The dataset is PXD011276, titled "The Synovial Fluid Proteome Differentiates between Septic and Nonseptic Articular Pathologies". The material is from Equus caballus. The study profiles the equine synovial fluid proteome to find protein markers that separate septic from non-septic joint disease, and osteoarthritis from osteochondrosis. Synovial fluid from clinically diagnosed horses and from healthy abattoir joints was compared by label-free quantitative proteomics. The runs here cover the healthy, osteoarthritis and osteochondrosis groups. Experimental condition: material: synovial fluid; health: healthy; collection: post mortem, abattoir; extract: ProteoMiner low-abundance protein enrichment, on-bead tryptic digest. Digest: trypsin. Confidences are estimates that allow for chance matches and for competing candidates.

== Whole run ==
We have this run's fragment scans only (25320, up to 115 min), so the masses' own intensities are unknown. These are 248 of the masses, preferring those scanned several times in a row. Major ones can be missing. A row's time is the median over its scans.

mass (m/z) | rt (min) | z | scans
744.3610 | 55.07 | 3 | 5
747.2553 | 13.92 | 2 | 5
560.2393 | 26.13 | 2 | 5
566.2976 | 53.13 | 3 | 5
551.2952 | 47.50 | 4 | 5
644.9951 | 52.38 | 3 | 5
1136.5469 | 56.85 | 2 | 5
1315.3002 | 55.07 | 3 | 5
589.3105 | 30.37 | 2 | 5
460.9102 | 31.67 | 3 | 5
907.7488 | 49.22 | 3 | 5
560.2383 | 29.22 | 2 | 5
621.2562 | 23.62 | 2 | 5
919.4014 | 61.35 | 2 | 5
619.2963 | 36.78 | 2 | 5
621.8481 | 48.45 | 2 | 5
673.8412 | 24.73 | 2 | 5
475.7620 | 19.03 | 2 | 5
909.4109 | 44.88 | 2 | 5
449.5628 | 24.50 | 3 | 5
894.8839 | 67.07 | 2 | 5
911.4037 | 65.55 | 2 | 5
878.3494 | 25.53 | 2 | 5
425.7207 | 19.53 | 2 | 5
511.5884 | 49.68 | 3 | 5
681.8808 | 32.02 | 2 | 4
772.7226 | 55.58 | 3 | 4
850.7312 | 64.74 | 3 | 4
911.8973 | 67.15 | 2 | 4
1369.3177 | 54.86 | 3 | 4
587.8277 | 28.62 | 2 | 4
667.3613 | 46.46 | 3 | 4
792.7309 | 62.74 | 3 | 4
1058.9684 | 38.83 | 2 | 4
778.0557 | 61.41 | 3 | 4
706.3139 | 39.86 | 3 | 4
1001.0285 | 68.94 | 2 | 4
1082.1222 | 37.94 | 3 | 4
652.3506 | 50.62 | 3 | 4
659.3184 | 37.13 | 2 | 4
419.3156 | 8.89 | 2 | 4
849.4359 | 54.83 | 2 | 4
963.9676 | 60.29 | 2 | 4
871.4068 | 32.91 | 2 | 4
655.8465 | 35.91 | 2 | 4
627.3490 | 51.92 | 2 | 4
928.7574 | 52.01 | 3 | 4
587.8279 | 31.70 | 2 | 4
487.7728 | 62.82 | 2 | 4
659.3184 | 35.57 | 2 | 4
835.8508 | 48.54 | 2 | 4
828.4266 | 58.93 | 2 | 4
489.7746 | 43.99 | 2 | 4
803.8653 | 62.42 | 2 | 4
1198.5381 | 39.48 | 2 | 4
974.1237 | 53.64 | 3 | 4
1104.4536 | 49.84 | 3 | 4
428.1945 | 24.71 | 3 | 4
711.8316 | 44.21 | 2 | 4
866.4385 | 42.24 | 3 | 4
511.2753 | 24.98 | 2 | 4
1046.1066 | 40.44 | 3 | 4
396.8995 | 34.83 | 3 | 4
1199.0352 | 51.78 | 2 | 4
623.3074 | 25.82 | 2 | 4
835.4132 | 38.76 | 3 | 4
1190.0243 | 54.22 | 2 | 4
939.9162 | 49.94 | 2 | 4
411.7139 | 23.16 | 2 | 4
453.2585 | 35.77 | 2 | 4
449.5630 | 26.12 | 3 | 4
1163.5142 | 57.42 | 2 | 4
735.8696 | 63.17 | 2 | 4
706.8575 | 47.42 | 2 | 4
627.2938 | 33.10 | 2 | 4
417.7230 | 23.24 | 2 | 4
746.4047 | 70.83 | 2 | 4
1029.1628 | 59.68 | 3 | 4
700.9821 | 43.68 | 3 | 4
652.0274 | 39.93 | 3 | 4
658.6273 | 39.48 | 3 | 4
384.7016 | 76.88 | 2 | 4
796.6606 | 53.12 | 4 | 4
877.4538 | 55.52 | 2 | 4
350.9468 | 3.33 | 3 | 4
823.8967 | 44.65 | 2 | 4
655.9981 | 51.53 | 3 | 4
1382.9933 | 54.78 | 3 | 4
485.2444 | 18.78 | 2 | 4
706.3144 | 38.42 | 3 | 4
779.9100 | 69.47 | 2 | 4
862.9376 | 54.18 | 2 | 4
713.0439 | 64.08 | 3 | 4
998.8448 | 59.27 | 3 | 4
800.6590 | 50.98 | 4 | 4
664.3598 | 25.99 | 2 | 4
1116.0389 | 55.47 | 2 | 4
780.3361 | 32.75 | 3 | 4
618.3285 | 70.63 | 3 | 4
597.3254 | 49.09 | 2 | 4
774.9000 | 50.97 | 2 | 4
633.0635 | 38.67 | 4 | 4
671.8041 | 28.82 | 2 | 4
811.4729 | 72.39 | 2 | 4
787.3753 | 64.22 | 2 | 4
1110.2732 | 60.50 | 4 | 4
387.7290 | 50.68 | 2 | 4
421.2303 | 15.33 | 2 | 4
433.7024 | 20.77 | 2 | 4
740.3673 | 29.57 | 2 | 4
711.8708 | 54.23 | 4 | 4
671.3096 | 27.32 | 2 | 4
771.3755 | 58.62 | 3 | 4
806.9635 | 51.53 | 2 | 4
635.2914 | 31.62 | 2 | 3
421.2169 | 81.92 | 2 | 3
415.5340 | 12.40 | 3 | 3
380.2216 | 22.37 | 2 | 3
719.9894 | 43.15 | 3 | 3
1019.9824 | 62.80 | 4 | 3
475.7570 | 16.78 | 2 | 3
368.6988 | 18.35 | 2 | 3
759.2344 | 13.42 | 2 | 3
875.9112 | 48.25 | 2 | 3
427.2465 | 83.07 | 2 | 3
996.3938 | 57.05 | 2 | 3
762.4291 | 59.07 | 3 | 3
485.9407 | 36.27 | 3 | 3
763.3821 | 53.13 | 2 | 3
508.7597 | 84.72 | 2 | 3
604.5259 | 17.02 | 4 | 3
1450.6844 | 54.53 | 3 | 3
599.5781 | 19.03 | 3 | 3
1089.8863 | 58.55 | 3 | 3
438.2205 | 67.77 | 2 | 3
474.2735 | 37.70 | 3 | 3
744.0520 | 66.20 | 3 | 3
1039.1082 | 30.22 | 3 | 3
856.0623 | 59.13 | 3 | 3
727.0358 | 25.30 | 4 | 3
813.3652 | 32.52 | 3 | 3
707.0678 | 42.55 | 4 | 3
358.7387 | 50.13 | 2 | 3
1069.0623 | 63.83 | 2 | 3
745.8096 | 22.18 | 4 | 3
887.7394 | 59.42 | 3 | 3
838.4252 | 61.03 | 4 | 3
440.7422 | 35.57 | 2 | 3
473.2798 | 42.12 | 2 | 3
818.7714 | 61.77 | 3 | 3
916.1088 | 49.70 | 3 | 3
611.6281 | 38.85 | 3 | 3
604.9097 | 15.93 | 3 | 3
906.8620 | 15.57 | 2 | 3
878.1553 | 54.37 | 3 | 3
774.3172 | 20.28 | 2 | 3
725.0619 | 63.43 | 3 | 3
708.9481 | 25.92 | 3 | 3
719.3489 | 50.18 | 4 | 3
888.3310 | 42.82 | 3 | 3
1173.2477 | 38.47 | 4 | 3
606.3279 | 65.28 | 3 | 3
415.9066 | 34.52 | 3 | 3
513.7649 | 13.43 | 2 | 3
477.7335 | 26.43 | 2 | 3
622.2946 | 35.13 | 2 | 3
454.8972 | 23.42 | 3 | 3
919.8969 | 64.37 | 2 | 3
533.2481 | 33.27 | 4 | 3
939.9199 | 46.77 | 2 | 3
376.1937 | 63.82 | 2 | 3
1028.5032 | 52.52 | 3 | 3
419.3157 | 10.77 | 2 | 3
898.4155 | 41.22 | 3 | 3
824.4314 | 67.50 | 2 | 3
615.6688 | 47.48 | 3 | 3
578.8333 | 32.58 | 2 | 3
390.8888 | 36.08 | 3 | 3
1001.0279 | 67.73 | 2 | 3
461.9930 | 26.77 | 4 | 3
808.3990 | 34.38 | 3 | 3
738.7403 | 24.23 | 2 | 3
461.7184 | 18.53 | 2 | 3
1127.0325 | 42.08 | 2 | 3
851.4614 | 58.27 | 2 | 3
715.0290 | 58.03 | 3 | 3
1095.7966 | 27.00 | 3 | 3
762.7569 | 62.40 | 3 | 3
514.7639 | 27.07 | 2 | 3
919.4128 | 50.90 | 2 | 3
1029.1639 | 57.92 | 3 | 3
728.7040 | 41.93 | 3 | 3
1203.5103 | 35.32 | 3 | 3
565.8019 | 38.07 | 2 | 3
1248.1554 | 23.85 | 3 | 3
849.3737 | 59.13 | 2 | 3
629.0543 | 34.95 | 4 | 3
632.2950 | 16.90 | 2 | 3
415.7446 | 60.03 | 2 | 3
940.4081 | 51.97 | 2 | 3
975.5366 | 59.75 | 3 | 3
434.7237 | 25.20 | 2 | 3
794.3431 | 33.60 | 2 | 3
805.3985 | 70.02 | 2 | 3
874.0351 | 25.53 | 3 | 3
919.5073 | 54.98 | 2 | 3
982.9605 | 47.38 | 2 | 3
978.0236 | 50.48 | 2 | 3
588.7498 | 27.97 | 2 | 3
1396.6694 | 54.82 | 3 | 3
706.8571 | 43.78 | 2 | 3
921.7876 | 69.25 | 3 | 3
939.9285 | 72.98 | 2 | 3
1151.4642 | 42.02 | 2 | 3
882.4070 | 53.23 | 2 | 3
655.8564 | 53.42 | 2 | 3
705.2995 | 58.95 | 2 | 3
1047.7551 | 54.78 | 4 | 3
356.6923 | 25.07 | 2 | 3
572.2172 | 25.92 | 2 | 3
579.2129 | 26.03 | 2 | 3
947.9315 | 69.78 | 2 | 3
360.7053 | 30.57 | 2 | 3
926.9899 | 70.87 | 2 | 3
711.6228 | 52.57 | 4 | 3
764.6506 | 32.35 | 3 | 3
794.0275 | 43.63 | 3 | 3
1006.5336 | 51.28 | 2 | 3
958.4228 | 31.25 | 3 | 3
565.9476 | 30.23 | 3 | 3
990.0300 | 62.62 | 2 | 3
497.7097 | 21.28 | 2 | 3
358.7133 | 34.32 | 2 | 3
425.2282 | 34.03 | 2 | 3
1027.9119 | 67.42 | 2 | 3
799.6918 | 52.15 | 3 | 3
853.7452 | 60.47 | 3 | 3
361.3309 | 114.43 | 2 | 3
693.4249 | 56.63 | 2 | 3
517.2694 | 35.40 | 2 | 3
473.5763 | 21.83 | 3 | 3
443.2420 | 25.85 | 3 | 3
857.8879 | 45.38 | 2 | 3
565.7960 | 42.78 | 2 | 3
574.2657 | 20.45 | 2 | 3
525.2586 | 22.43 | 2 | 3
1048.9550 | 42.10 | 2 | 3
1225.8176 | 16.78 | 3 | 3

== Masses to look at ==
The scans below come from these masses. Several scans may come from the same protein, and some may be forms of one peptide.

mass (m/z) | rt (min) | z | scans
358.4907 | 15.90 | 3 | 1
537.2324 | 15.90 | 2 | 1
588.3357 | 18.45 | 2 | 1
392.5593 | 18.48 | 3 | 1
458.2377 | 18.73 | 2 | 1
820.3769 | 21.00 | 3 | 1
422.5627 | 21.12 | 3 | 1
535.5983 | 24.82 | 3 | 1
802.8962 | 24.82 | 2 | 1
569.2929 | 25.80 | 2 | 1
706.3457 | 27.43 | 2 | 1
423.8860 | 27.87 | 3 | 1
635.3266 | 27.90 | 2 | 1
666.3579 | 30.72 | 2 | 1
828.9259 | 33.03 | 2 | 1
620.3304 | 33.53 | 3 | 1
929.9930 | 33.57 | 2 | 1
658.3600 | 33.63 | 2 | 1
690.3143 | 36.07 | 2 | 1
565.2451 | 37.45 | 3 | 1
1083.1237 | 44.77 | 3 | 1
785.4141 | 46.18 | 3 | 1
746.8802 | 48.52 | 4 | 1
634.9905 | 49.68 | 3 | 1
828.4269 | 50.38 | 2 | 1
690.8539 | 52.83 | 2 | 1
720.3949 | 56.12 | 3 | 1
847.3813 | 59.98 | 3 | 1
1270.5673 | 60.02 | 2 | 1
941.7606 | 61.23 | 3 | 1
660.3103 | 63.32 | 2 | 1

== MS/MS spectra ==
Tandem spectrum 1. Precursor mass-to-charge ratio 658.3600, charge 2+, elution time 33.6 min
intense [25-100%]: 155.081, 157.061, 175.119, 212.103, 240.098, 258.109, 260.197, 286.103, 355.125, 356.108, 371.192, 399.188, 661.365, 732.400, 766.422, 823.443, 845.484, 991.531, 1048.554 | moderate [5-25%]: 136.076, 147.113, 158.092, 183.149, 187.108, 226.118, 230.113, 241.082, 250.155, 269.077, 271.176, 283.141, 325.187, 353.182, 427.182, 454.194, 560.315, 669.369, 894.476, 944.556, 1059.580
Assignments: 175.119 is y1 +R; 669.369 is y7; 766.422 is y8 +P; 823.443 is y9 +G; 894.476 is y10 +A; 991.531 is y11 +P; 1048.554 is y12 +G; 155.081 is b2 +GP; 325.187 is b4 +LG; 158.092 is y1-17; 271.176 is y2-17; 250.155 is b3-18; 212.103 is PGG internal; 226.118 is GPA internal; 283.141 is GPAG internal
Call: GPLGPAGPPGGP[+15.9949]GLR
Estimated probability: 60%
Not ruled out: GPLGPAGPP[+15.9949]GGPGLR [15%]
The doubt is over which residue is modified.
From: Collagen alpha-1(XIV) chain (COL14A1, A0A9L0RD15), if the peptide is right

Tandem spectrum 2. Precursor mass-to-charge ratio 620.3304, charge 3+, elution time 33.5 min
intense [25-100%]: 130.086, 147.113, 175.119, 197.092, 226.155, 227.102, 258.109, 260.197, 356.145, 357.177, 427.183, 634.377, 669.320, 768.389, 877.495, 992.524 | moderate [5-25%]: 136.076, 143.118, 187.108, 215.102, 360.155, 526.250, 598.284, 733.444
Assignments: 147.113 is y1 +K; 260.197 is y2 +L; 634.377 is y6; 733.444 is y7 +V; 877.495 is y9 +GS; 992.524 is y10 +D; 598.284 is b6; 669.320 is b7 +A; 768.389 is b8 +V; 130.086 is y1-17; 187.108 is SV internal; 215.102 is VD internal; 226.155 is KP internal; 227.102 is PE internal; 356.145 is PEE internal; 427.183 is PEEA internal; 526.250 is PEEAV internal
Call: GGKPEEAVVDGSVSSTVLK
Estimated probability: 99%
From: Collagen alpha-1(XIV) chain (COL14A1, A0A9L0RD15)

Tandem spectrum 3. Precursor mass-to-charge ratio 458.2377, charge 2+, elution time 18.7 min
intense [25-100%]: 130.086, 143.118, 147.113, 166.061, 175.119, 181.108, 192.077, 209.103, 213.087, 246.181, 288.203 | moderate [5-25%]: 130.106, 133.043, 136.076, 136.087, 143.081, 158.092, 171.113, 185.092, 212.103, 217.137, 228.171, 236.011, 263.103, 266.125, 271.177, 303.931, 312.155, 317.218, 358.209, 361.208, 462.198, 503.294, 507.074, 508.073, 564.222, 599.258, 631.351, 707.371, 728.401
Assignments: 147.113 is y1 +K; 246.181 is y2 +V; 317.218 is y3 +A; 707.371 is y7; 209.103 is b2 +AH; 266.125 is b3 +G; 599.258 is b6 +AFD; 130.086 is y1-17; 228.171 is y2-18; 181.108 is a2
Call: AHGAFDAVK
Estimated probability: 99%
From: C-1-tetrahydrofolate synthase, cytoplasmic (MTHFD1, A0A9L0SVF2)

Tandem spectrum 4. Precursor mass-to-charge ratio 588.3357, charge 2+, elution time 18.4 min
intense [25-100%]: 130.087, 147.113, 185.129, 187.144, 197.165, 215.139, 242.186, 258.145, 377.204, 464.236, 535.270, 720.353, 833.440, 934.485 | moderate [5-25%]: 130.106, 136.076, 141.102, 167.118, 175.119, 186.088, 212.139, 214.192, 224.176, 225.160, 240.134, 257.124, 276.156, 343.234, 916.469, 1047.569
Assignments: 147.113 is y1 +K; 276.156 is y2 +E; 377.204 is y3 +T; 464.236 is y4 +S; 535.270 is y5 +A; 720.353 is y7 +GQ; 833.440 is y8 +I; 934.485 is y9 +T; 1047.569 is y10 +I; 242.186 is b2 +KI; 343.234 is b3 +T; 130.087 is y1-17; 258.145 is y2-18; 916.469 is y9-18; 224.176 is b2-18; 225.160 is b2-17; 214.192 is a2; 186.088 is GQ internal; 187.144 is IT-28 internal; 215.139 is IT internal; 257.124 is GQA internal
Call: KITIGQASTEK
Estimated probability: 99%
From: C-1-tetrahydrofolate synthase, cytoplasmic (MTHFD1, A0A9L0SVF2)

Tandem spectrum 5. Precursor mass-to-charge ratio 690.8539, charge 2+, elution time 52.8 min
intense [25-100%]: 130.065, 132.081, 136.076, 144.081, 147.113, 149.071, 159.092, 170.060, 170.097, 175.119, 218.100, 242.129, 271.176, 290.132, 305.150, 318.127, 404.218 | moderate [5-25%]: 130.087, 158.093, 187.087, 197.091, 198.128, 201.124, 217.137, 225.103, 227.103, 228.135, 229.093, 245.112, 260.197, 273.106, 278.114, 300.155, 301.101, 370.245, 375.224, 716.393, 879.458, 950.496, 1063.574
Assignments: 147.113 is y1 +K; 260.197 is y2 +L; 375.224 is y3 +D; 716.393 is y6 +NNL; 879.458 is y7 +Y; 950.496 is y8 +A; 1063.574 is y9 +I; 318.127 is b2 +WM; 130.087 is y1-17; 290.132 is a2; 136.076 is imm. Y; 159.092 is imm. W
Call: WMIAYNNLDLK
Estimated probability: 99%
From: C-1-tetrahydrofolate synthase, cytoplasmic (MTHFD1, A0A9L0SVF2)

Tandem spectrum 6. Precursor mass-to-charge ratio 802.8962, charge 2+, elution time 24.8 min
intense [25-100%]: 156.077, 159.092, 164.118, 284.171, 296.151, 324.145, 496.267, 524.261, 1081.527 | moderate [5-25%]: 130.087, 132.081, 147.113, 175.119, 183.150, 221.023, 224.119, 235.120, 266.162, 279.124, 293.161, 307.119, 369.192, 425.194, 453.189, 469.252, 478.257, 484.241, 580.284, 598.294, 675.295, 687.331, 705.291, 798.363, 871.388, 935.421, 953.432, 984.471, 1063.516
Assignments: 147.113 is y1 +K; 284.171 is y2 +H; 469.252 is y4 +GQ; 598.294 is y5 +E; 871.388 is y8 +SAD; 984.471 is y9 +L; 1081.527 is y10 +P; 524.261 is b4; 130.087 is y1-17; 266.162 is y2-18; 580.284 is y5-18; 1063.516 is y10-18; 369.192 is b3-18; 496.267 is a4; 235.120 is HP internal; 296.151 is WH-28 internal; 324.145 is WH internal; 425.194 is TWH internal; 484.241 is PLSAD internal; 159.092 is imm. W
Call: VTWHPLSADEGQHK
Estimated probability: 99%
From: Collagen alpha-1(XIV) chain (COL14A1, A0A9L0RD15)

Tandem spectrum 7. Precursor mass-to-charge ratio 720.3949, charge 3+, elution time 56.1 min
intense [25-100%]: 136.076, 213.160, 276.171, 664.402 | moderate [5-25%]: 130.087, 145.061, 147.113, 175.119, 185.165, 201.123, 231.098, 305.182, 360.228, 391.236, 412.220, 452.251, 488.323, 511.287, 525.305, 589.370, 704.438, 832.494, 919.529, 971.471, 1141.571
Assignments: 147.113 is y1 +K; 391.236 is y3 +LM; 704.438 is y6 +LTV; 832.494 is y8 +GA; 919.529 is y9 +S; 412.220 is b4; 525.305 is b5 +I; 971.471 is b9; 1141.571 is b11 +LG; 130.087 is y1-17
Call: KGEPITTEDLGVSGALTVLMK
Estimated probability: 90%
From: C-1-tetrahydrofolate synthase, cytoplasmic (MTHFD1, A0A9L0SVF2)

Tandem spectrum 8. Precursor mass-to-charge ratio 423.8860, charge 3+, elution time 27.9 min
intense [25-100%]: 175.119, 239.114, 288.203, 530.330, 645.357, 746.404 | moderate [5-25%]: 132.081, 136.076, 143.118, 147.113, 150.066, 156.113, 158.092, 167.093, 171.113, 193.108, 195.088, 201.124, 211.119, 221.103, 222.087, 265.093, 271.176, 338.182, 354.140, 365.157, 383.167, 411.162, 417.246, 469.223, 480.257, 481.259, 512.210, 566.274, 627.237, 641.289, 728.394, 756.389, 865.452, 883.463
Assignments: 175.119 is y1 +R; 288.203 is y2 +L; 417.246 is y3 +E; 530.330 is y4 +I; 645.357 is y5 +D; 746.404 is y6 +T; 883.463 is y7 +H; 171.113 is b2 +IG; 158.092 is y1-17; 271.176 is y2-17; 728.394 is y6-18; 865.452 is y7-18; 143.118 is a2; 211.119 is TH-28 internal; 221.103 is TH-18 internal; 239.114 is TH internal; 354.140 is DTH internal; 411.162 is GDTH internal
Call: IGDTHTDIELR
Estimated probability: 99%
From: Collagen alpha-1(XIV) chain (COL14A1, A0A9L0RD15)

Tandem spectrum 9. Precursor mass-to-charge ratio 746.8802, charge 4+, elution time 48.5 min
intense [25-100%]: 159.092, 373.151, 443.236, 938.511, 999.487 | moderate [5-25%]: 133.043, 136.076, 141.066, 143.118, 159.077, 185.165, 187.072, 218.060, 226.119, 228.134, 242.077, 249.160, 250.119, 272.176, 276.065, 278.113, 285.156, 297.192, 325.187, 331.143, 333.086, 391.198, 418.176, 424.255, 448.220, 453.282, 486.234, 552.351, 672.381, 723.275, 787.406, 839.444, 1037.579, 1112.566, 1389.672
Assignments: 443.236 is y4; 672.381 is y6 +TK; 787.406 is y7 +D; 999.487 is y9 +PD; 1112.566 is y10 +I; 1389.672 is y12 +NY; 187.072 is b2 +GE; 373.151 is b3 +W; 486.234 is b4 +I; 839.444 is b8; 938.511 is b9 +V; 1037.579 is b10 +V; 159.077 is a2; 218.060 is C[+57.0215]G internal; 226.119 is PGA internal; 228.134 is IN internal; 250.119 is NY-28 internal; 276.065 is DC[+57.0215] internal; 278.113 is NY internal; 285.156 is GIN internal; 325.187 is PGAV internal; 331.143 is C[+57.0215]GI internal; 333.086 is DC[+57.0215]G internal; 391.198 is INY internal; 424.255 is PGAVV internal; 448.220 is GINY internal; 133.043 is imm. C(cam); 136.076 is imm. Y; 159.092 is imm. W
Call: GEWIKPGAVVIDC[+57.0215]GINYIPDDTKPNGR
Estimated probability: 90%
From: C-1-tetrahydrofolate synthase, cytoplasmic (MTHFD1, A0A9L0SVF2)

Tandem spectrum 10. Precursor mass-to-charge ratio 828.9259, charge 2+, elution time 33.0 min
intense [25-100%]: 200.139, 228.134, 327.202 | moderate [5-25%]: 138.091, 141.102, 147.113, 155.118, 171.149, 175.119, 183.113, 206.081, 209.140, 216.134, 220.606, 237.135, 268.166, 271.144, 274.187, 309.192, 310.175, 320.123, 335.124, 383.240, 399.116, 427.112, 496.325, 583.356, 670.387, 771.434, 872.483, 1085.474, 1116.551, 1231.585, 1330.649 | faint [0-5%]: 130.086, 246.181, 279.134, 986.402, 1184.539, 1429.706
Assignments: 147.113 is y1 +K; 246.181 is y2 +V; 383.240 is y3 +H; 496.325 is y4 +L; 583.356 is y5 +S; 670.387 is y6 +S; 771.434 is y7 +T; 872.483 is y8 +T; 1116.551 is y10 +DE; 1231.585 is y11 +D; 1330.649 is y12 +V; 1429.706 is y13 +V; 228.134 is b2 +NL; 327.202 is b3 +V; 130.086 is y1-17; 309.192 is b3-18; 310.175 is b3-17; 200.139 is a2; 209.140 is HV-28 internal; 237.135 is HV internal
Call: NLVVDDETTSSLHVK
Estimated probability: 99%
From: Collagen alpha-1(XIV) chain (COL14A1, A0A9L0RD15)

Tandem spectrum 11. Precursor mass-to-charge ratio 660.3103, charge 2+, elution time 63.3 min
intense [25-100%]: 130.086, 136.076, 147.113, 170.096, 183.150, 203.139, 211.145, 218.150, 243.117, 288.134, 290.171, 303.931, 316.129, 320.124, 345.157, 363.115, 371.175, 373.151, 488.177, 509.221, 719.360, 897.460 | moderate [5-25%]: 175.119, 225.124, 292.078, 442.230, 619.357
Assignments: 147.113 is y1 +K; 218.150 is y2 +A; 509.221 is y4 +C[+57.0215]M; 719.360 is y6 +PI; 316.129 is b3 +[-17.0265]-QGF; 373.151 is b4 +G; 488.177 is b5 +D; 130.086 is y1-17; 288.134 is a3; 345.157 is a4; 183.150 is LP-28 internal; 211.145 is LP internal; 292.078 is C[+57.0215]M internal; 320.124 is FGD internal; 363.115 is C[+57.0215]MA internal; 371.175 is PIC[+57.0215] internal
Call: [-17.0265]-QGFGDLPIC[+57.0215]MAK
Estimated probability: 99%
From: C-1-tetrahydrofolate synthase, cytoplasmic (MTHFD1, A0A9L0SVF2)

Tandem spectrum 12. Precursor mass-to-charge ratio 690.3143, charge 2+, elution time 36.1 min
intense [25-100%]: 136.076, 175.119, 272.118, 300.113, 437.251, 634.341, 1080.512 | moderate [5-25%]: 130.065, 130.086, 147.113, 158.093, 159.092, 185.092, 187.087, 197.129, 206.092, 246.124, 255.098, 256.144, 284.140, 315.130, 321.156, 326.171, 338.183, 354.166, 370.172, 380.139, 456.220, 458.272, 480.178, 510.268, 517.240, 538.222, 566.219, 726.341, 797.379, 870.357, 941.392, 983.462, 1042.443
Assignments: 175.119 is y1 +R; 338.183 is y2 +Y; 510.268 is y4 +AT; 726.341 is y6 +SE; 797.379 is y7 +A; 983.462 is y8 +W; 1080.512 is y9 +P; 300.113 is b2 +C[+39.9949]R; 870.357 is b7; 941.392 is b8 +A; 1042.443 is b9 +T; 158.093 is y1-17; 321.156 is y2-17; 380.139 is b3-17; 566.219 is b4-17; 272.118 is a2; 256.144 is PW-28 internal; 284.140 is PW internal; 136.076 is imm. Y; 159.092 is imm. W
Call: C[+39.9949]RPWASEATYR
Estimated probability: 75%
From: Coagulation factor XII (F12, F7DGR1), if the peptide is right

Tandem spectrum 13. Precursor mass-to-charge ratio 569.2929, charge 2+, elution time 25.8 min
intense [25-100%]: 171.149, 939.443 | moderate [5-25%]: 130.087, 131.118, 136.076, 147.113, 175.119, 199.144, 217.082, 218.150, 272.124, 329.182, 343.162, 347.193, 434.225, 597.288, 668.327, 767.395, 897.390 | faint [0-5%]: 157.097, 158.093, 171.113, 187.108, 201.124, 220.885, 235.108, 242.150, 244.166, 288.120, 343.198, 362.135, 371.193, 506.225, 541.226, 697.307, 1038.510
Assignments: 147.113 is y1 +K; 218.150 is y2 +A; 347.193 is y3 +E; 434.225 is y4 +S; 597.288 is y5 +Y; 668.327 is y6 +A; 767.395 is y7 +V; 939.443 is y9 +GD; 1038.510 is y10 +V; 199.144 is b2 +VV; 371.193 is b4 +GD; 130.087 is y1-17; 201.124 is y2-17; 329.182 is y3-18; 171.149 is a2; 343.198 is a4; 157.097 is VG internal; 171.113 is VA internal; 217.082 is SE internal; 235.108 is AY internal; 272.124 is VGD internal; 288.120 is SEA internal; 343.162 is GDVA internal; 136.076 is imm. Y
Call: VVGDVAYSEAK
Estimated probability: 99%
From: C-1-tetrahydrofolate synthase, cytoplasmic (MTHFD1, A0A9L0SVF2)

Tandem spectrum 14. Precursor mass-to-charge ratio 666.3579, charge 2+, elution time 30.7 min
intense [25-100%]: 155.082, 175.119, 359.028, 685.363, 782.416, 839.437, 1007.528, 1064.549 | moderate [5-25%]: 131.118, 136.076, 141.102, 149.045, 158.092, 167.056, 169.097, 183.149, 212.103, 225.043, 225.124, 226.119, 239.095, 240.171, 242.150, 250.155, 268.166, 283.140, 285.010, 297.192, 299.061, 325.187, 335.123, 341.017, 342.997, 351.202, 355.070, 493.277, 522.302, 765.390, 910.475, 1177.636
Assignments: 175.119 is y1 +R; 685.363 is y7; 782.416 is y8 +P; 839.437 is y9 +G; 910.475 is y10 +A; 1007.528 is y11 +P; 1064.549 is y12 +G; 1177.636 is y13 +L; 155.082 is b2 +GP; 268.166 is b3 +L; 325.187 is b4 +G; 493.277 is b6 +PA; 158.092 is y1-17; 765.390 is y8-17; 250.155 is b3-18; 240.171 is a3; 297.192 is a4; 141.102 is PA-28 internal; 169.097 is PA internal; 226.119 is GPA internal; 283.140 is GPAG internal
Call: GPLGPAGPP[+15.9949]GGP[+15.9949]GLR
Estimated probability: 70%
From: Collagen alpha-1(XIV) chain (COL14A1, A0A9L0RD15), if the peptide is right

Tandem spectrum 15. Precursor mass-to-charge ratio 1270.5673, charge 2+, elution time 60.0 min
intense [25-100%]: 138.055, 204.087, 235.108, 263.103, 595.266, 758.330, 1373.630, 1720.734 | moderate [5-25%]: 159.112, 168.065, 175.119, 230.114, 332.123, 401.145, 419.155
Assignments: 175.119 is y1 +R; 595.266 is y4 +PC[+57.0215]Y; 758.330 is y5 +Y; 1373.630 is y11; 1720.734 is y14 +SME; 263.103 is b2 +DF; 332.123 is b3-18; 419.155 is b4-18; 235.108 is a2
Call: DFSSVQGVSMEPGTFNVYPC[+57.0215]YR
Estimated probability: 90%
From: Collagen alpha-1(XIV) chain (COL14A1, A0A9L0RD15)

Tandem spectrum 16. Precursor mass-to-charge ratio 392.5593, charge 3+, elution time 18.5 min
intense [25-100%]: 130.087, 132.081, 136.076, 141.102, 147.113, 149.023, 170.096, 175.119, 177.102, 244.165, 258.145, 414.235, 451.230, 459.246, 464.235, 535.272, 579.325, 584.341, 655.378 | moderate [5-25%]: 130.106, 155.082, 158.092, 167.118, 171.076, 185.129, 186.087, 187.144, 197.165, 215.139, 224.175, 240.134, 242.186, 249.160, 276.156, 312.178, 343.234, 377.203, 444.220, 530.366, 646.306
Same neutral mass as scan 4, in a different charge state and at about the same time. The peaks in common include that scan's b2, b3, y1, y2, y3, y4 and y5.
Assignments: 147.113 is y1 +K; 276.156 is y2 +E; 377.203 is y3 +T; 464.235 is y4 +S; 535.272 is y5 +A; 242.186 is b2 +KI; 343.234 is b3 +T; 130.087 is y1-17; 258.145 is y2-18; 646.306 is y6-17; 224.175 is b2-18
Call: KITIGQASTEK
Estimated probability: 99%
From: C-1-tetrahydrofolate synthase, cytoplasmic (MTHFD1, A0A9L0SVF2)

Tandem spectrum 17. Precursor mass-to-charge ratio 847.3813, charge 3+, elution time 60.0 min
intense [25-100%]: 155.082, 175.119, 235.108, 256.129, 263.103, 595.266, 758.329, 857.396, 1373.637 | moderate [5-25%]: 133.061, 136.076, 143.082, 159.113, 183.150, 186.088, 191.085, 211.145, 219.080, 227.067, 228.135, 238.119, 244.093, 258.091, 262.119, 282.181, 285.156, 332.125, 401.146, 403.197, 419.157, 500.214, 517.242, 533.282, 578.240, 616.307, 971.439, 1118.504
The same neutral mass as scan 15, at another charge and at about the same time. The peaks in common include scan 15's b2, y1, y4, y5 and y11.
Assignments: 175.119 is y1 +R; 595.266 is y4 +PC[+57.0215]Y; 758.329 is y5 +Y; 857.396 is y6 +V; 971.439 is y7 +N; 1118.504 is y8 +F; 1373.637 is y11 +PGT; 263.103 is b2 +DF; 578.240 is y4-17; 332.125 is b3-18; 419.157 is b4-18; 235.108 is a2; 155.082 is PG internal; 186.088 is QG internal; 191.085 is SM-28 internal; 219.080 is SM internal; 228.135 is VQ internal; 238.119 is PGT-18 internal; 256.129 is PGT internal; 258.091 is PC[+57.0215] internal; 262.119 is FN internal; 285.156 is VQG internal; 403.197 is PGTF internal; 517.242 is PGTFN internal; 616.307 is PGTFNV internal; 136.076 is imm. Y
Call: DFSSVQGVSMEPGTFNVYPC[+57.0215]YR
Estimated probability: 90%
From: Collagen alpha-1(XIV) chain (COL14A1, A0A9L0RD15)

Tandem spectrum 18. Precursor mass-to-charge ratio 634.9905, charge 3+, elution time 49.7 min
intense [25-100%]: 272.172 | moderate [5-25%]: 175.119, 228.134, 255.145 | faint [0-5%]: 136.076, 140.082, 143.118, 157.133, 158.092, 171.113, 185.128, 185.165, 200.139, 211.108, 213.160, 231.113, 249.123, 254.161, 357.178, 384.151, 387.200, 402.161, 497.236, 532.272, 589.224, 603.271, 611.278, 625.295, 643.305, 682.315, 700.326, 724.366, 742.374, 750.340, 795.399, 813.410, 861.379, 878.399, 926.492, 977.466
Assignments: 175.119 is y1 +R; 272.172 is y2 +P; 387.200 is y3 +D; 603.271 is y5 +TD; 750.340 is y6 +F; 878.399 is y7 +Q; 977.466 is y8 +V; 171.113 is b2 +IG; 357.178 is b4 +AD; 643.305 is b7 +GTQ; 742.374 is b8 +V; 813.410 is b9 +A; 926.492 is b10 +I; 158.092 is y1-17; 254.161 is y2-18; 255.145 is y2-17; 861.379 is y7-17; 497.236 is b6-18; 625.295 is b7-18; 724.366 is b8-18; 795.399 is b9-18; 143.118 is a2; 157.133 is AI-28 internal; 185.128 is AI internal; 185.165 is IV-28 internal; 200.139 is QV-28 internal; 213.160 is IV internal; 228.134 is QV internal; 231.113 is FT-18 internal; 249.123 is FT internal; 402.161 is DGTQ internal
Call: IGADGTQVAIVQFTDDPR
Estimated probability: 99%
From: Collagen alpha-1(XIV) chain (COL14A1, A0A9L0RD15)

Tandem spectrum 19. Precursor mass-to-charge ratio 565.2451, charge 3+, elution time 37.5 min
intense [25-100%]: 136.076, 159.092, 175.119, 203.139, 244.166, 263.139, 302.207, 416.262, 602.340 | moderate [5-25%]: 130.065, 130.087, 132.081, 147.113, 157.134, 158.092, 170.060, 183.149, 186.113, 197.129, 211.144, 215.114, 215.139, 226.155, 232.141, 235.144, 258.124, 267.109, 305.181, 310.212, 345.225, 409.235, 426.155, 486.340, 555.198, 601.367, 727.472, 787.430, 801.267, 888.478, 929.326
Assignments: 175.119 is y1 +R; 232.141 is y2 +G; 345.225 is y3 +I; 416.262 is y4 +A; 602.340 is y5 +W; 426.155 is b3 +C[+57.0215]QH; 555.198 is b4 +E; 801.267 is b6 +MD; 929.326 is b7 +Q; 158.092 is y1-17; 215.114 is y2-17; 258.124 is WA internal; 267.109 is HE internal; 136.076 is imm. Y; 159.092 is imm. W
Call: C[+57.0215]QHEMDQYWAIGR
Estimated probability: 99%
From: Complement component C8 beta chain (C8B, A0A3Q2LBD1)

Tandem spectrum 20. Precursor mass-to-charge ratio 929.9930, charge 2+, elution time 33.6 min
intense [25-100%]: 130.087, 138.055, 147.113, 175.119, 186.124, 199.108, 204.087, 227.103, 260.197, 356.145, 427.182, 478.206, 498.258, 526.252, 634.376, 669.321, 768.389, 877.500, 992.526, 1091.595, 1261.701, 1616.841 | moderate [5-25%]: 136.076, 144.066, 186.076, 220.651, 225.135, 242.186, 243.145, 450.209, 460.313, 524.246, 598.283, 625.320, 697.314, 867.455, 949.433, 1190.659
The same neutral mass as scan 2, in a different charge state and at about the same time. The peaks in common include scan 2's b6, b7, b8, y1, y2, y6, y9 and y10.
Assignments: 147.113 is y1 +K; 260.197 is y2 +L; 460.313 is y4 +TV; 634.376 is y6 +SS; 877.500 is y9 +GSV; 992.526 is y10 +D; 1091.595 is y11 +V; 1190.659 is y12 +V; 1261.701 is y13 +A; 1616.841 is y16 +PEE; 243.145 is b3 +GGK; 598.283 is b6 +PEE; 669.321 is b7 +A; 768.389 is b8 +V; 867.455 is b9 +V; 130.087 is y1-17; 242.186 is y2-18; 225.135 is b3-18; 186.124 is GK internal; 199.108 is PE-28 internal; 227.103 is PE internal; 356.145 is PEE internal; 427.182 is PEEA internal; 526.252 is PEEAV internal; 625.320 is PEEAVV internal
Call: GGKPEEAVVDGSVSSTVLK
Estimated probability: 99%
From: Collagen alpha-1(XIV) chain (COL14A1, A0A9L0RD15)

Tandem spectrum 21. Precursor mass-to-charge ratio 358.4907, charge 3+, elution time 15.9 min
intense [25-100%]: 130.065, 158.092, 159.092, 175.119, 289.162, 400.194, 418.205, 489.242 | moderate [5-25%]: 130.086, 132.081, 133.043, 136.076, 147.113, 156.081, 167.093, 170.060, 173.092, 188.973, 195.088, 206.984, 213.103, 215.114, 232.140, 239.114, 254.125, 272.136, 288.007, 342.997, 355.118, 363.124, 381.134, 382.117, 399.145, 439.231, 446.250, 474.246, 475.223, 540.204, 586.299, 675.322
Assignments: 175.119 is y1 +R; 232.140 is y2 +G; 289.162 is y3 +G; 418.205 is y4 +E; 489.242 is y5 +A; 675.322 is y6 +W; 399.145 is b3 +C[+57.0215]TH; 158.092 is y1-17; 215.114 is y2-17; 272.136 is y3-17; 400.194 is y4-18; 381.134 is b3-18; 133.043 is a1; 239.114 is TH internal; 159.092 is imm. W
Call: C[+57.0215]THWAEGGR
Estimated probability: 99%
From: C-1-tetrahydrofolate synthase, cytoplasmic (MTHFD1, A0A9L0SVF2)

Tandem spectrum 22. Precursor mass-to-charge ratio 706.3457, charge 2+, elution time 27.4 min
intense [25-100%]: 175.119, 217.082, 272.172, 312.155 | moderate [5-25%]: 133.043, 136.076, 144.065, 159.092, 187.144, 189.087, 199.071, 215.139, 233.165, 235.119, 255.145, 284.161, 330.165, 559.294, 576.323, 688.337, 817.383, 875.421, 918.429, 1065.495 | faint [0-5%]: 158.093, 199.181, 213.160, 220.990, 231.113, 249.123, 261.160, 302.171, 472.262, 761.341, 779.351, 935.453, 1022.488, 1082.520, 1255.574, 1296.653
Assignments: 175.119 is y1 +R; 576.323 is y5; 935.453 is y8 +TEE; 1082.520 is y9 +F; 1296.653 is y11 +TL; 217.082 is b2 +DT; 330.165 is b3 +L; 158.093 is y1-17; 472.262 is y4-17; 559.294 is y5-17; 688.337 is y6-17; 817.383 is y7-17; 918.429 is y8-17; 1065.495 is y9-17; 199.071 is b2-18; 312.155 is b3-18; 189.087 is a2; 302.171 is a3; 187.144 is TL-28 internal; 215.139 is TL internal; 231.113 is FT-18 internal; 233.165 is LF-28 internal; 249.123 is FT internal; 261.160 is LF internal
Call: DTLFTEESGTRR
Estimated probability: 99%
From: Collagen alpha-1(XIV) chain (COL14A1, A0A9L0RD15)

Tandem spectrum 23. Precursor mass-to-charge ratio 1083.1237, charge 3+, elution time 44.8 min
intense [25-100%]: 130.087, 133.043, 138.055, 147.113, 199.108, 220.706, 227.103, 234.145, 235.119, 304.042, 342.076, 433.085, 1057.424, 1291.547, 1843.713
Assignments: 147.113 is y1 +K; 234.145 is y2 +S; 1057.424 is y9; 1291.547 is y11 +PH; 304.042 is b2 +C[+39.9949]C[+57.0215]; 433.085 is b3 +E; 1843.713 is b15; 130.087 is y1-17; 199.108 is PE-28 internal; 227.103 is PE internal; 235.119 is PH internal; 133.043 is imm. C(cam)
Call: C[+39.9949]C[+57.0215]ELPALRDEETC[+57.0215]PELPHSC[+57.0215]SC[+57.0215]SEISK
Estimated probability: 40%
From: Collagen alpha-1(XIV) chain (COL14A1, A0A9L0RD15), if the peptide is right

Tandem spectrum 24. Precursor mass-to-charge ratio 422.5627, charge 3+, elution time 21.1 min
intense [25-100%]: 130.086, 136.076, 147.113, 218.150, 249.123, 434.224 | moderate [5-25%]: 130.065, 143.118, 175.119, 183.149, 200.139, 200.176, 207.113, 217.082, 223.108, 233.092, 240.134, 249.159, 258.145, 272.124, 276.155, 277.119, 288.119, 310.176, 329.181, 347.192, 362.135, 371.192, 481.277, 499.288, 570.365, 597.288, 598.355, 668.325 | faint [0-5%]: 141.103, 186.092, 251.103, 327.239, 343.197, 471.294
Against scan 13, the neutral mass is about 128.10 Da heavier. The peaks in common include scan 13's y1, y2, y3, y4, y5 and y6. Moved by the same mass: scan 13's b2 to 327.239 (b3 here), b4 to 499.288 (b5 here).
Assignments: 147.113 is y1 +K; 218.150 is y2 +A; 347.192 is y3 +E; 434.224 is y4 +S; 597.288 is y5 +Y; 668.325 is y6 +A; 327.239 is b3 +KVV; 499.288 is b5 +GD; 598.355 is b6 +V; 130.086 is y1-17; 200.139 is y2-18; 329.181 is y3-18; 481.277 is b5-18; 200.176 is a2; 471.294 is a5; 570.365 is a6; 217.082 is SE internal; 223.108 is YS-28 internal; 233.092 is YS-18 internal; 251.103 is YS internal; 272.124 is VGD internal; 288.119 is SEA internal; 371.192 is VVGD internal; 136.076 is imm. Y
Call: KVVGDVAYSEAK
Estimated probability: 99%
From: C-1-tetrahydrofolate synthase, cytoplasmic (MTHFD1, A0A9L0SVF2)

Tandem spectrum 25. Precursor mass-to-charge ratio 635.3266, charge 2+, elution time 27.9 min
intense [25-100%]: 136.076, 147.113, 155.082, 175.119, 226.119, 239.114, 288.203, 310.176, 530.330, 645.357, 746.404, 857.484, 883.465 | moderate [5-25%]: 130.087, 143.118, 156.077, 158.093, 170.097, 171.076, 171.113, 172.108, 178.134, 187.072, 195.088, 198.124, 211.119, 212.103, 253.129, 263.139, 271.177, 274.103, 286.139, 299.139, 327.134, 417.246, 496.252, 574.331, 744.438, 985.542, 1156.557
The same neutral mass as scan 8, at another charge and at about the same time. Shared peaks include that scan's b2, y1, y2, y3, y4, y5, y6 and y7.
Assignments: 175.119 is y1 +R; 288.203 is y2 +L; 417.246 is y3 +E; 530.330 is y4 +I; 645.357 is y5 +D; 746.404 is y6 +T; 883.465 is y7 +H; 1156.557 is y10 +GDT; 171.113 is b2 +IG; 286.139 is b3 +D; 158.093 is y1-17; 271.177 is y2-17; 143.118 is a2; 211.119 is TH-28 internal; 239.114 is TH internal; 274.103 is GDT internal
Call: IGDTHTDIELR
Estimated probability: 99%
From: Collagen alpha-1(XIV) chain (COL14A1, A0A9L0RD15)

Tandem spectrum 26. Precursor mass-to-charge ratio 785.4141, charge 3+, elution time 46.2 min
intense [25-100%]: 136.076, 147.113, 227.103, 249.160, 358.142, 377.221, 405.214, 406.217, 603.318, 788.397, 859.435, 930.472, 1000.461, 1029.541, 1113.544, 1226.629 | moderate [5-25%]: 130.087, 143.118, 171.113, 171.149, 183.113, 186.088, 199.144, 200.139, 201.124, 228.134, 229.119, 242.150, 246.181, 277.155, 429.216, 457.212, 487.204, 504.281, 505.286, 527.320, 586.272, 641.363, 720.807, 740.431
Assignments: 147.113 is y1 +K; 246.181 is y2 +V; 377.221 is y3 +M; 603.318 is y5 +PE; 788.397 is y7 +GQ; 859.435 is y8 +A; 930.472 is y9 +A; 1029.541 is y10 +V; 229.119 is b2 +LD; 487.204 is b4 +EE; 586.272 is b5 +V; 1000.461 is b9; 1113.544 is b10 +I; 1226.629 is b11 +L; 130.087 is y1-17; 201.124 is a2; 143.118 is VA-28 internal; 171.113 is VA internal; 171.149 is VV-28 internal; 186.088 is GQ internal; 199.144 is VV internal; 227.103 is PE internal; 242.150 is VAA internal; 358.142 is PEM internal; 457.212 is PEMV internal
Call: LDEEVNKGDILVVAAGQPEMVK
Estimated probability: 99%
From: C-1-tetrahydrofolate synthase, cytoplasmic (MTHFD1, A0A9L0SVF2)

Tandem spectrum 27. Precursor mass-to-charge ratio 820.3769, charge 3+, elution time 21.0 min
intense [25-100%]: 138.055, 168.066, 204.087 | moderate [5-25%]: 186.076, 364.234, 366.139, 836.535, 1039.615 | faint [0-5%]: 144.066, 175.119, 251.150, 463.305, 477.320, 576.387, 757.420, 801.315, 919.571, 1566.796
Assignments: 251.150 is b2 +LH; 364.234 is b3 +I; 477.320 is b4 +I; 576.387 is b5 +V; 138.055 is HexNAc fragment; 144.066 is HexNAc fragment; 168.066 is HexNAc-2H2O; 186.076 is HexNAc-H2O; 204.087 is HexNAc; 366.139 is HexHexNAc; 836.535 is Y0; 1039.615 is Y1; 1566.796 is Y4; 463.305 is HIIV internal
Call: LHIIVN[+1622.5816]K
Estimated probability: 90%
From: Collagen alpha-1(XIV) chain (COL14A1, A0A9L0RD15)

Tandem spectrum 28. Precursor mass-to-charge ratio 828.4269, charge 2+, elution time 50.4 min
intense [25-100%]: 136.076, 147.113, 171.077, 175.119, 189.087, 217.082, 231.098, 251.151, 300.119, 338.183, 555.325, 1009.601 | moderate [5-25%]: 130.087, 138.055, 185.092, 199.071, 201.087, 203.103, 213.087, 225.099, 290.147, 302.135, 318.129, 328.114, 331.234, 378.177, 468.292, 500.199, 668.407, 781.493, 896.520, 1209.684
Assignments: 147.113 is y1 +K; 331.234 is y3 +LA; 468.292 is y4 +H; 555.325 is y5 +S; 668.407 is y6 +I; 781.493 is y7 +L; 896.520 is y8 +D; 1009.601 is y9 +L; 1209.684 is y11 +AE; 217.082 is b2 +TD; 318.129 is b3 +T; 130.087 is y1-17; 199.071 is b2-18; 300.119 is b3-18; 500.199 is b5-18; 189.087 is a2; 201.087 is EA internal; 203.103 is TE-28 internal; 213.087 is TE-18 internal; 225.099 is SH internal; 231.098 is TE internal; 251.151 is HL internal; 302.135 is TEA internal; 338.183 is ISH internal
Call: TDTEAELDLISHLAK
Estimated probability: 99%
From: C-1-tetrahydrofolate synthase, cytoplasmic (MTHFD1, A0A9L0SVF2)

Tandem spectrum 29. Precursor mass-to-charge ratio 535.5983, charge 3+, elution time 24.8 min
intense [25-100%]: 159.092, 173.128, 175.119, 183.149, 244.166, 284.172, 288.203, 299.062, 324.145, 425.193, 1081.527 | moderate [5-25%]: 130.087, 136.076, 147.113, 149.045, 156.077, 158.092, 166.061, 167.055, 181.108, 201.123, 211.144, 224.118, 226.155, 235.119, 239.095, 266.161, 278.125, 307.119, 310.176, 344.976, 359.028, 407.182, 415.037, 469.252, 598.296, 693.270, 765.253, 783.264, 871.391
The same neutral mass as scan 6, in a different charge state and at about the same time. Shared peaks include scan 6's y1, y2, y4, y5, y8 and y10.
Assignments: 147.113 is y1 +K; 284.172 is y2 +H; 469.252 is y4 +GQ; 598.296 is y5 +E; 871.391 is y8 +SAD; 1081.527 is y10 +PL; 201.123 is b2 +VT; 130.087 is y1-17; 266.161 is y2-18; 173.128 is a2; 407.182 is TWH-18 internal; 425.193 is TWH internal; 159.092 is imm. W
Call: VTWHPLSADEGQHK
Estimated probability: 99%
From: Collagen alpha-1(XIV) chain (COL14A1, A0A9L0RD15)

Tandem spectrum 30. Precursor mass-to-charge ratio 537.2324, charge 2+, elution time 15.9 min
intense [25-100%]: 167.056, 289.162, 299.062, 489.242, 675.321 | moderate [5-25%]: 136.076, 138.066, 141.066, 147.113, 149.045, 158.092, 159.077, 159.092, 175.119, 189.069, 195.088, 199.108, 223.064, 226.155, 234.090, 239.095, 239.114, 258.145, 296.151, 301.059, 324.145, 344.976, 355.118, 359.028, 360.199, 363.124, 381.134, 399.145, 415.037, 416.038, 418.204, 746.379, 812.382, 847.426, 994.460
Same neutral mass as scan 21, in a different charge state and at about the same time. Shared peaks include scan 21's b3, y1, y3, y4, y5 and y6.
Assignments: 175.119 is y1 +R; 289.162 is y3 +GG; 418.204 is y4 +E; 489.242 is y5 +A; 675.321 is y6 +W; 812.382 is y7 +H; 399.145 is b3 +C[+57.0215]TH; 158.092 is y1-17; 381.134 is b3-18; 234.090 is a2; 239.114 is TH internal; 296.151 is HW-28 internal; 324.145 is HW internal; 159.092 is imm. W
Call: C[+57.0215]THWAEGGR
Estimated probability: 99%
From: C-1-tetrahydrofolate synthase, cytoplasmic (MTHFD1, A0A9L0SVF2)

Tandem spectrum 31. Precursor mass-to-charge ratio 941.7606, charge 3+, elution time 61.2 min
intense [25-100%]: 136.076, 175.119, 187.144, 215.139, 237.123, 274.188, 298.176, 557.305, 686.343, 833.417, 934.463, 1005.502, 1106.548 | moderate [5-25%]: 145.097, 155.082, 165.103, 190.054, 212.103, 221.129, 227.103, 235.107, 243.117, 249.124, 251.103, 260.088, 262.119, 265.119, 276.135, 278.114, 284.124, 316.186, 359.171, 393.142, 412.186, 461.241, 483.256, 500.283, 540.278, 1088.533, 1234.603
Assignments: 175.119 is y1 +R; 274.188 is y2 +V; 500.283 is y4 +PE; 557.305 is y5 +G; 686.343 is y6 +E; 833.417 is y7 +F; 934.463 is y8 +T; 1005.502 is y9 +A; 1106.548 is y10 +T; 1234.603 is y11 +Q; 215.139 is b2 +TL; 316.186 is b3 +T; 483.256 is y4-17; 540.278 is y5-17; 1088.533 is y10-18; 298.176 is b3-18; 461.241 is b4-18; 187.144 is a2; 155.082 is GP internal; 221.129 is TF-28 internal; 227.103 is PE internal; 237.123 is TY-28 internal; 249.124 is TF internal; 251.103 is YS internal; 260.088 is SGD internal; 262.119 is FN internal; 265.119 is TY internal; 276.135 is FQ internal; 278.114 is NY internal; 284.124 is EGP internal; 393.142 is NYD internal; 412.186 is TYF internal; 136.076 is imm. Y
Call: TLTYFNYDYSGDFQTATFEGPEVR via the M+2 peak
Estimated probability: 95%
From: Collagen alpha-1(XIV) chain (COL14A1, A0A9L0RD15)

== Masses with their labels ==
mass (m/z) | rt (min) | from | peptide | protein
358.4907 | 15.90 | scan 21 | C[+57.0215]THWAEGGR | MTHFD1
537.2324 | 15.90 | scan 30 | C[+57.0215]THWAEGGR | MTHFD1
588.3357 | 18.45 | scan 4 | KITIGQASTEK | MTHFD1
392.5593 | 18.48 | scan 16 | KITIGQASTEK | MTHFD1
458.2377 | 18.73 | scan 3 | AHGAFDAVK | MTHFD1
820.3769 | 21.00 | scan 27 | LHIIVN[+1622.5816]K | COL14A1
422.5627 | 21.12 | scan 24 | KVVGDVAYSEAK | MTHFD1
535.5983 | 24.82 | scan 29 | VTWHPLSADEGQHK | COL14A1
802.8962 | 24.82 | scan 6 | VTWHPLSADEGQHK | COL14A1
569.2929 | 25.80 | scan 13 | VVGDVAYSEAK | MTHFD1
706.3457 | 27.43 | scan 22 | DTLFTEESGTRR | COL14A1
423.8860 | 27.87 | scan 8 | IGDTHTDIELR | COL14A1
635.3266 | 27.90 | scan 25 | IGDTHTDIELR | COL14A1
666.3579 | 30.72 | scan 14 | GPLGPAGPP[+15.9949]GGP[+15.9949]GLR (uncertain) | COL14A1, if the peptide is right
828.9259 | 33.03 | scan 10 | NLVVDDETTSSLHVK | COL14A1
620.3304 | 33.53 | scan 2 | GGKPEEAVVDGSVSSTVLK | COL14A1
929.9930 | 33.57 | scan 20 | GGKPEEAVVDGSVSSTVLK | COL14A1
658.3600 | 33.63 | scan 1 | GPLGPAGPPGGP[+15.9949]GLR (uncertain) | COL14A1, if the peptide is right
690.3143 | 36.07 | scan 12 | C[+39.9949]RPWASEATYR (uncertain) | F12, if the peptide is right
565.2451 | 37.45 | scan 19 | C[+57.0215]QHEMDQYWAIGR | C8B
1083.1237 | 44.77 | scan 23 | C[+39.9949]C[+57.0215]ELPALRDEETC[+57.0215]PELPHSC[+57.0215]SC[+57.0215]SEISK (only a guess) | COL14A1, if the peptide is right
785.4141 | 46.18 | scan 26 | LDEEVNKGDILVVAAGQPEMVK | MTHFD1
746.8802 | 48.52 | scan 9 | GEWIKPGAVVIDC[+57.0215]GINYIPDDTKPNGR | MTHFD1
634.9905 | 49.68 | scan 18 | IGADGTQVAIVQFTDDPR | COL14A1
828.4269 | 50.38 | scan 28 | TDTEAELDLISHLAK | MTHFD1
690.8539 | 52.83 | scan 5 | WMIAYNNLDLK | MTHFD1
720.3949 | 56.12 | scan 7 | KGEPITTEDLGVSGALTVLMK | MTHFD1
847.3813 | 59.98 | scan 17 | DFSSVQGVSMEPGTFNVYPC[+57.0215]YR | COL14A1
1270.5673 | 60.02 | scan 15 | DFSSVQGVSMEPGTFNVYPC[+57.0215]YR | COL14A1
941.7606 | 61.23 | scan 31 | TLTYFNYDYSGDFQTATFEGPEVR via the M+2 peak | COL14A1
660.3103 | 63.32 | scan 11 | [-17.0265]-QGFGDLPIC[+57.0215]MAK | MTHFD1

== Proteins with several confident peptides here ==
- Scans 2, 6, 8, 10, 15, 17, 18, 20, 22, 25, 27, 29 and 31: 9 peptides of Collagen alpha-1(XIV) chain (COL14A1, A0A9L0RD15). These scans cover residues 392-410, 492-502, 642-655, 740-754, 1065-1082, 1121-1132, 1242-1263, 1327-1350 and 1360-1366 of its 1796 residues. Scans 1, 14 and 23 may belong here too.
- Scans 3, 4, 5, 7, 9, 11, 13, 16, 21, 24, 26, 28 and 30: 11 peptides of C-1-tetrahydrofolate synthase, cytoplasmic (MTHFD1, A0A9L0SVF2). These scans cover residues 202-262, 303-313, 543-553, 596-616, 761-793 and 855-866 of its 941 residues.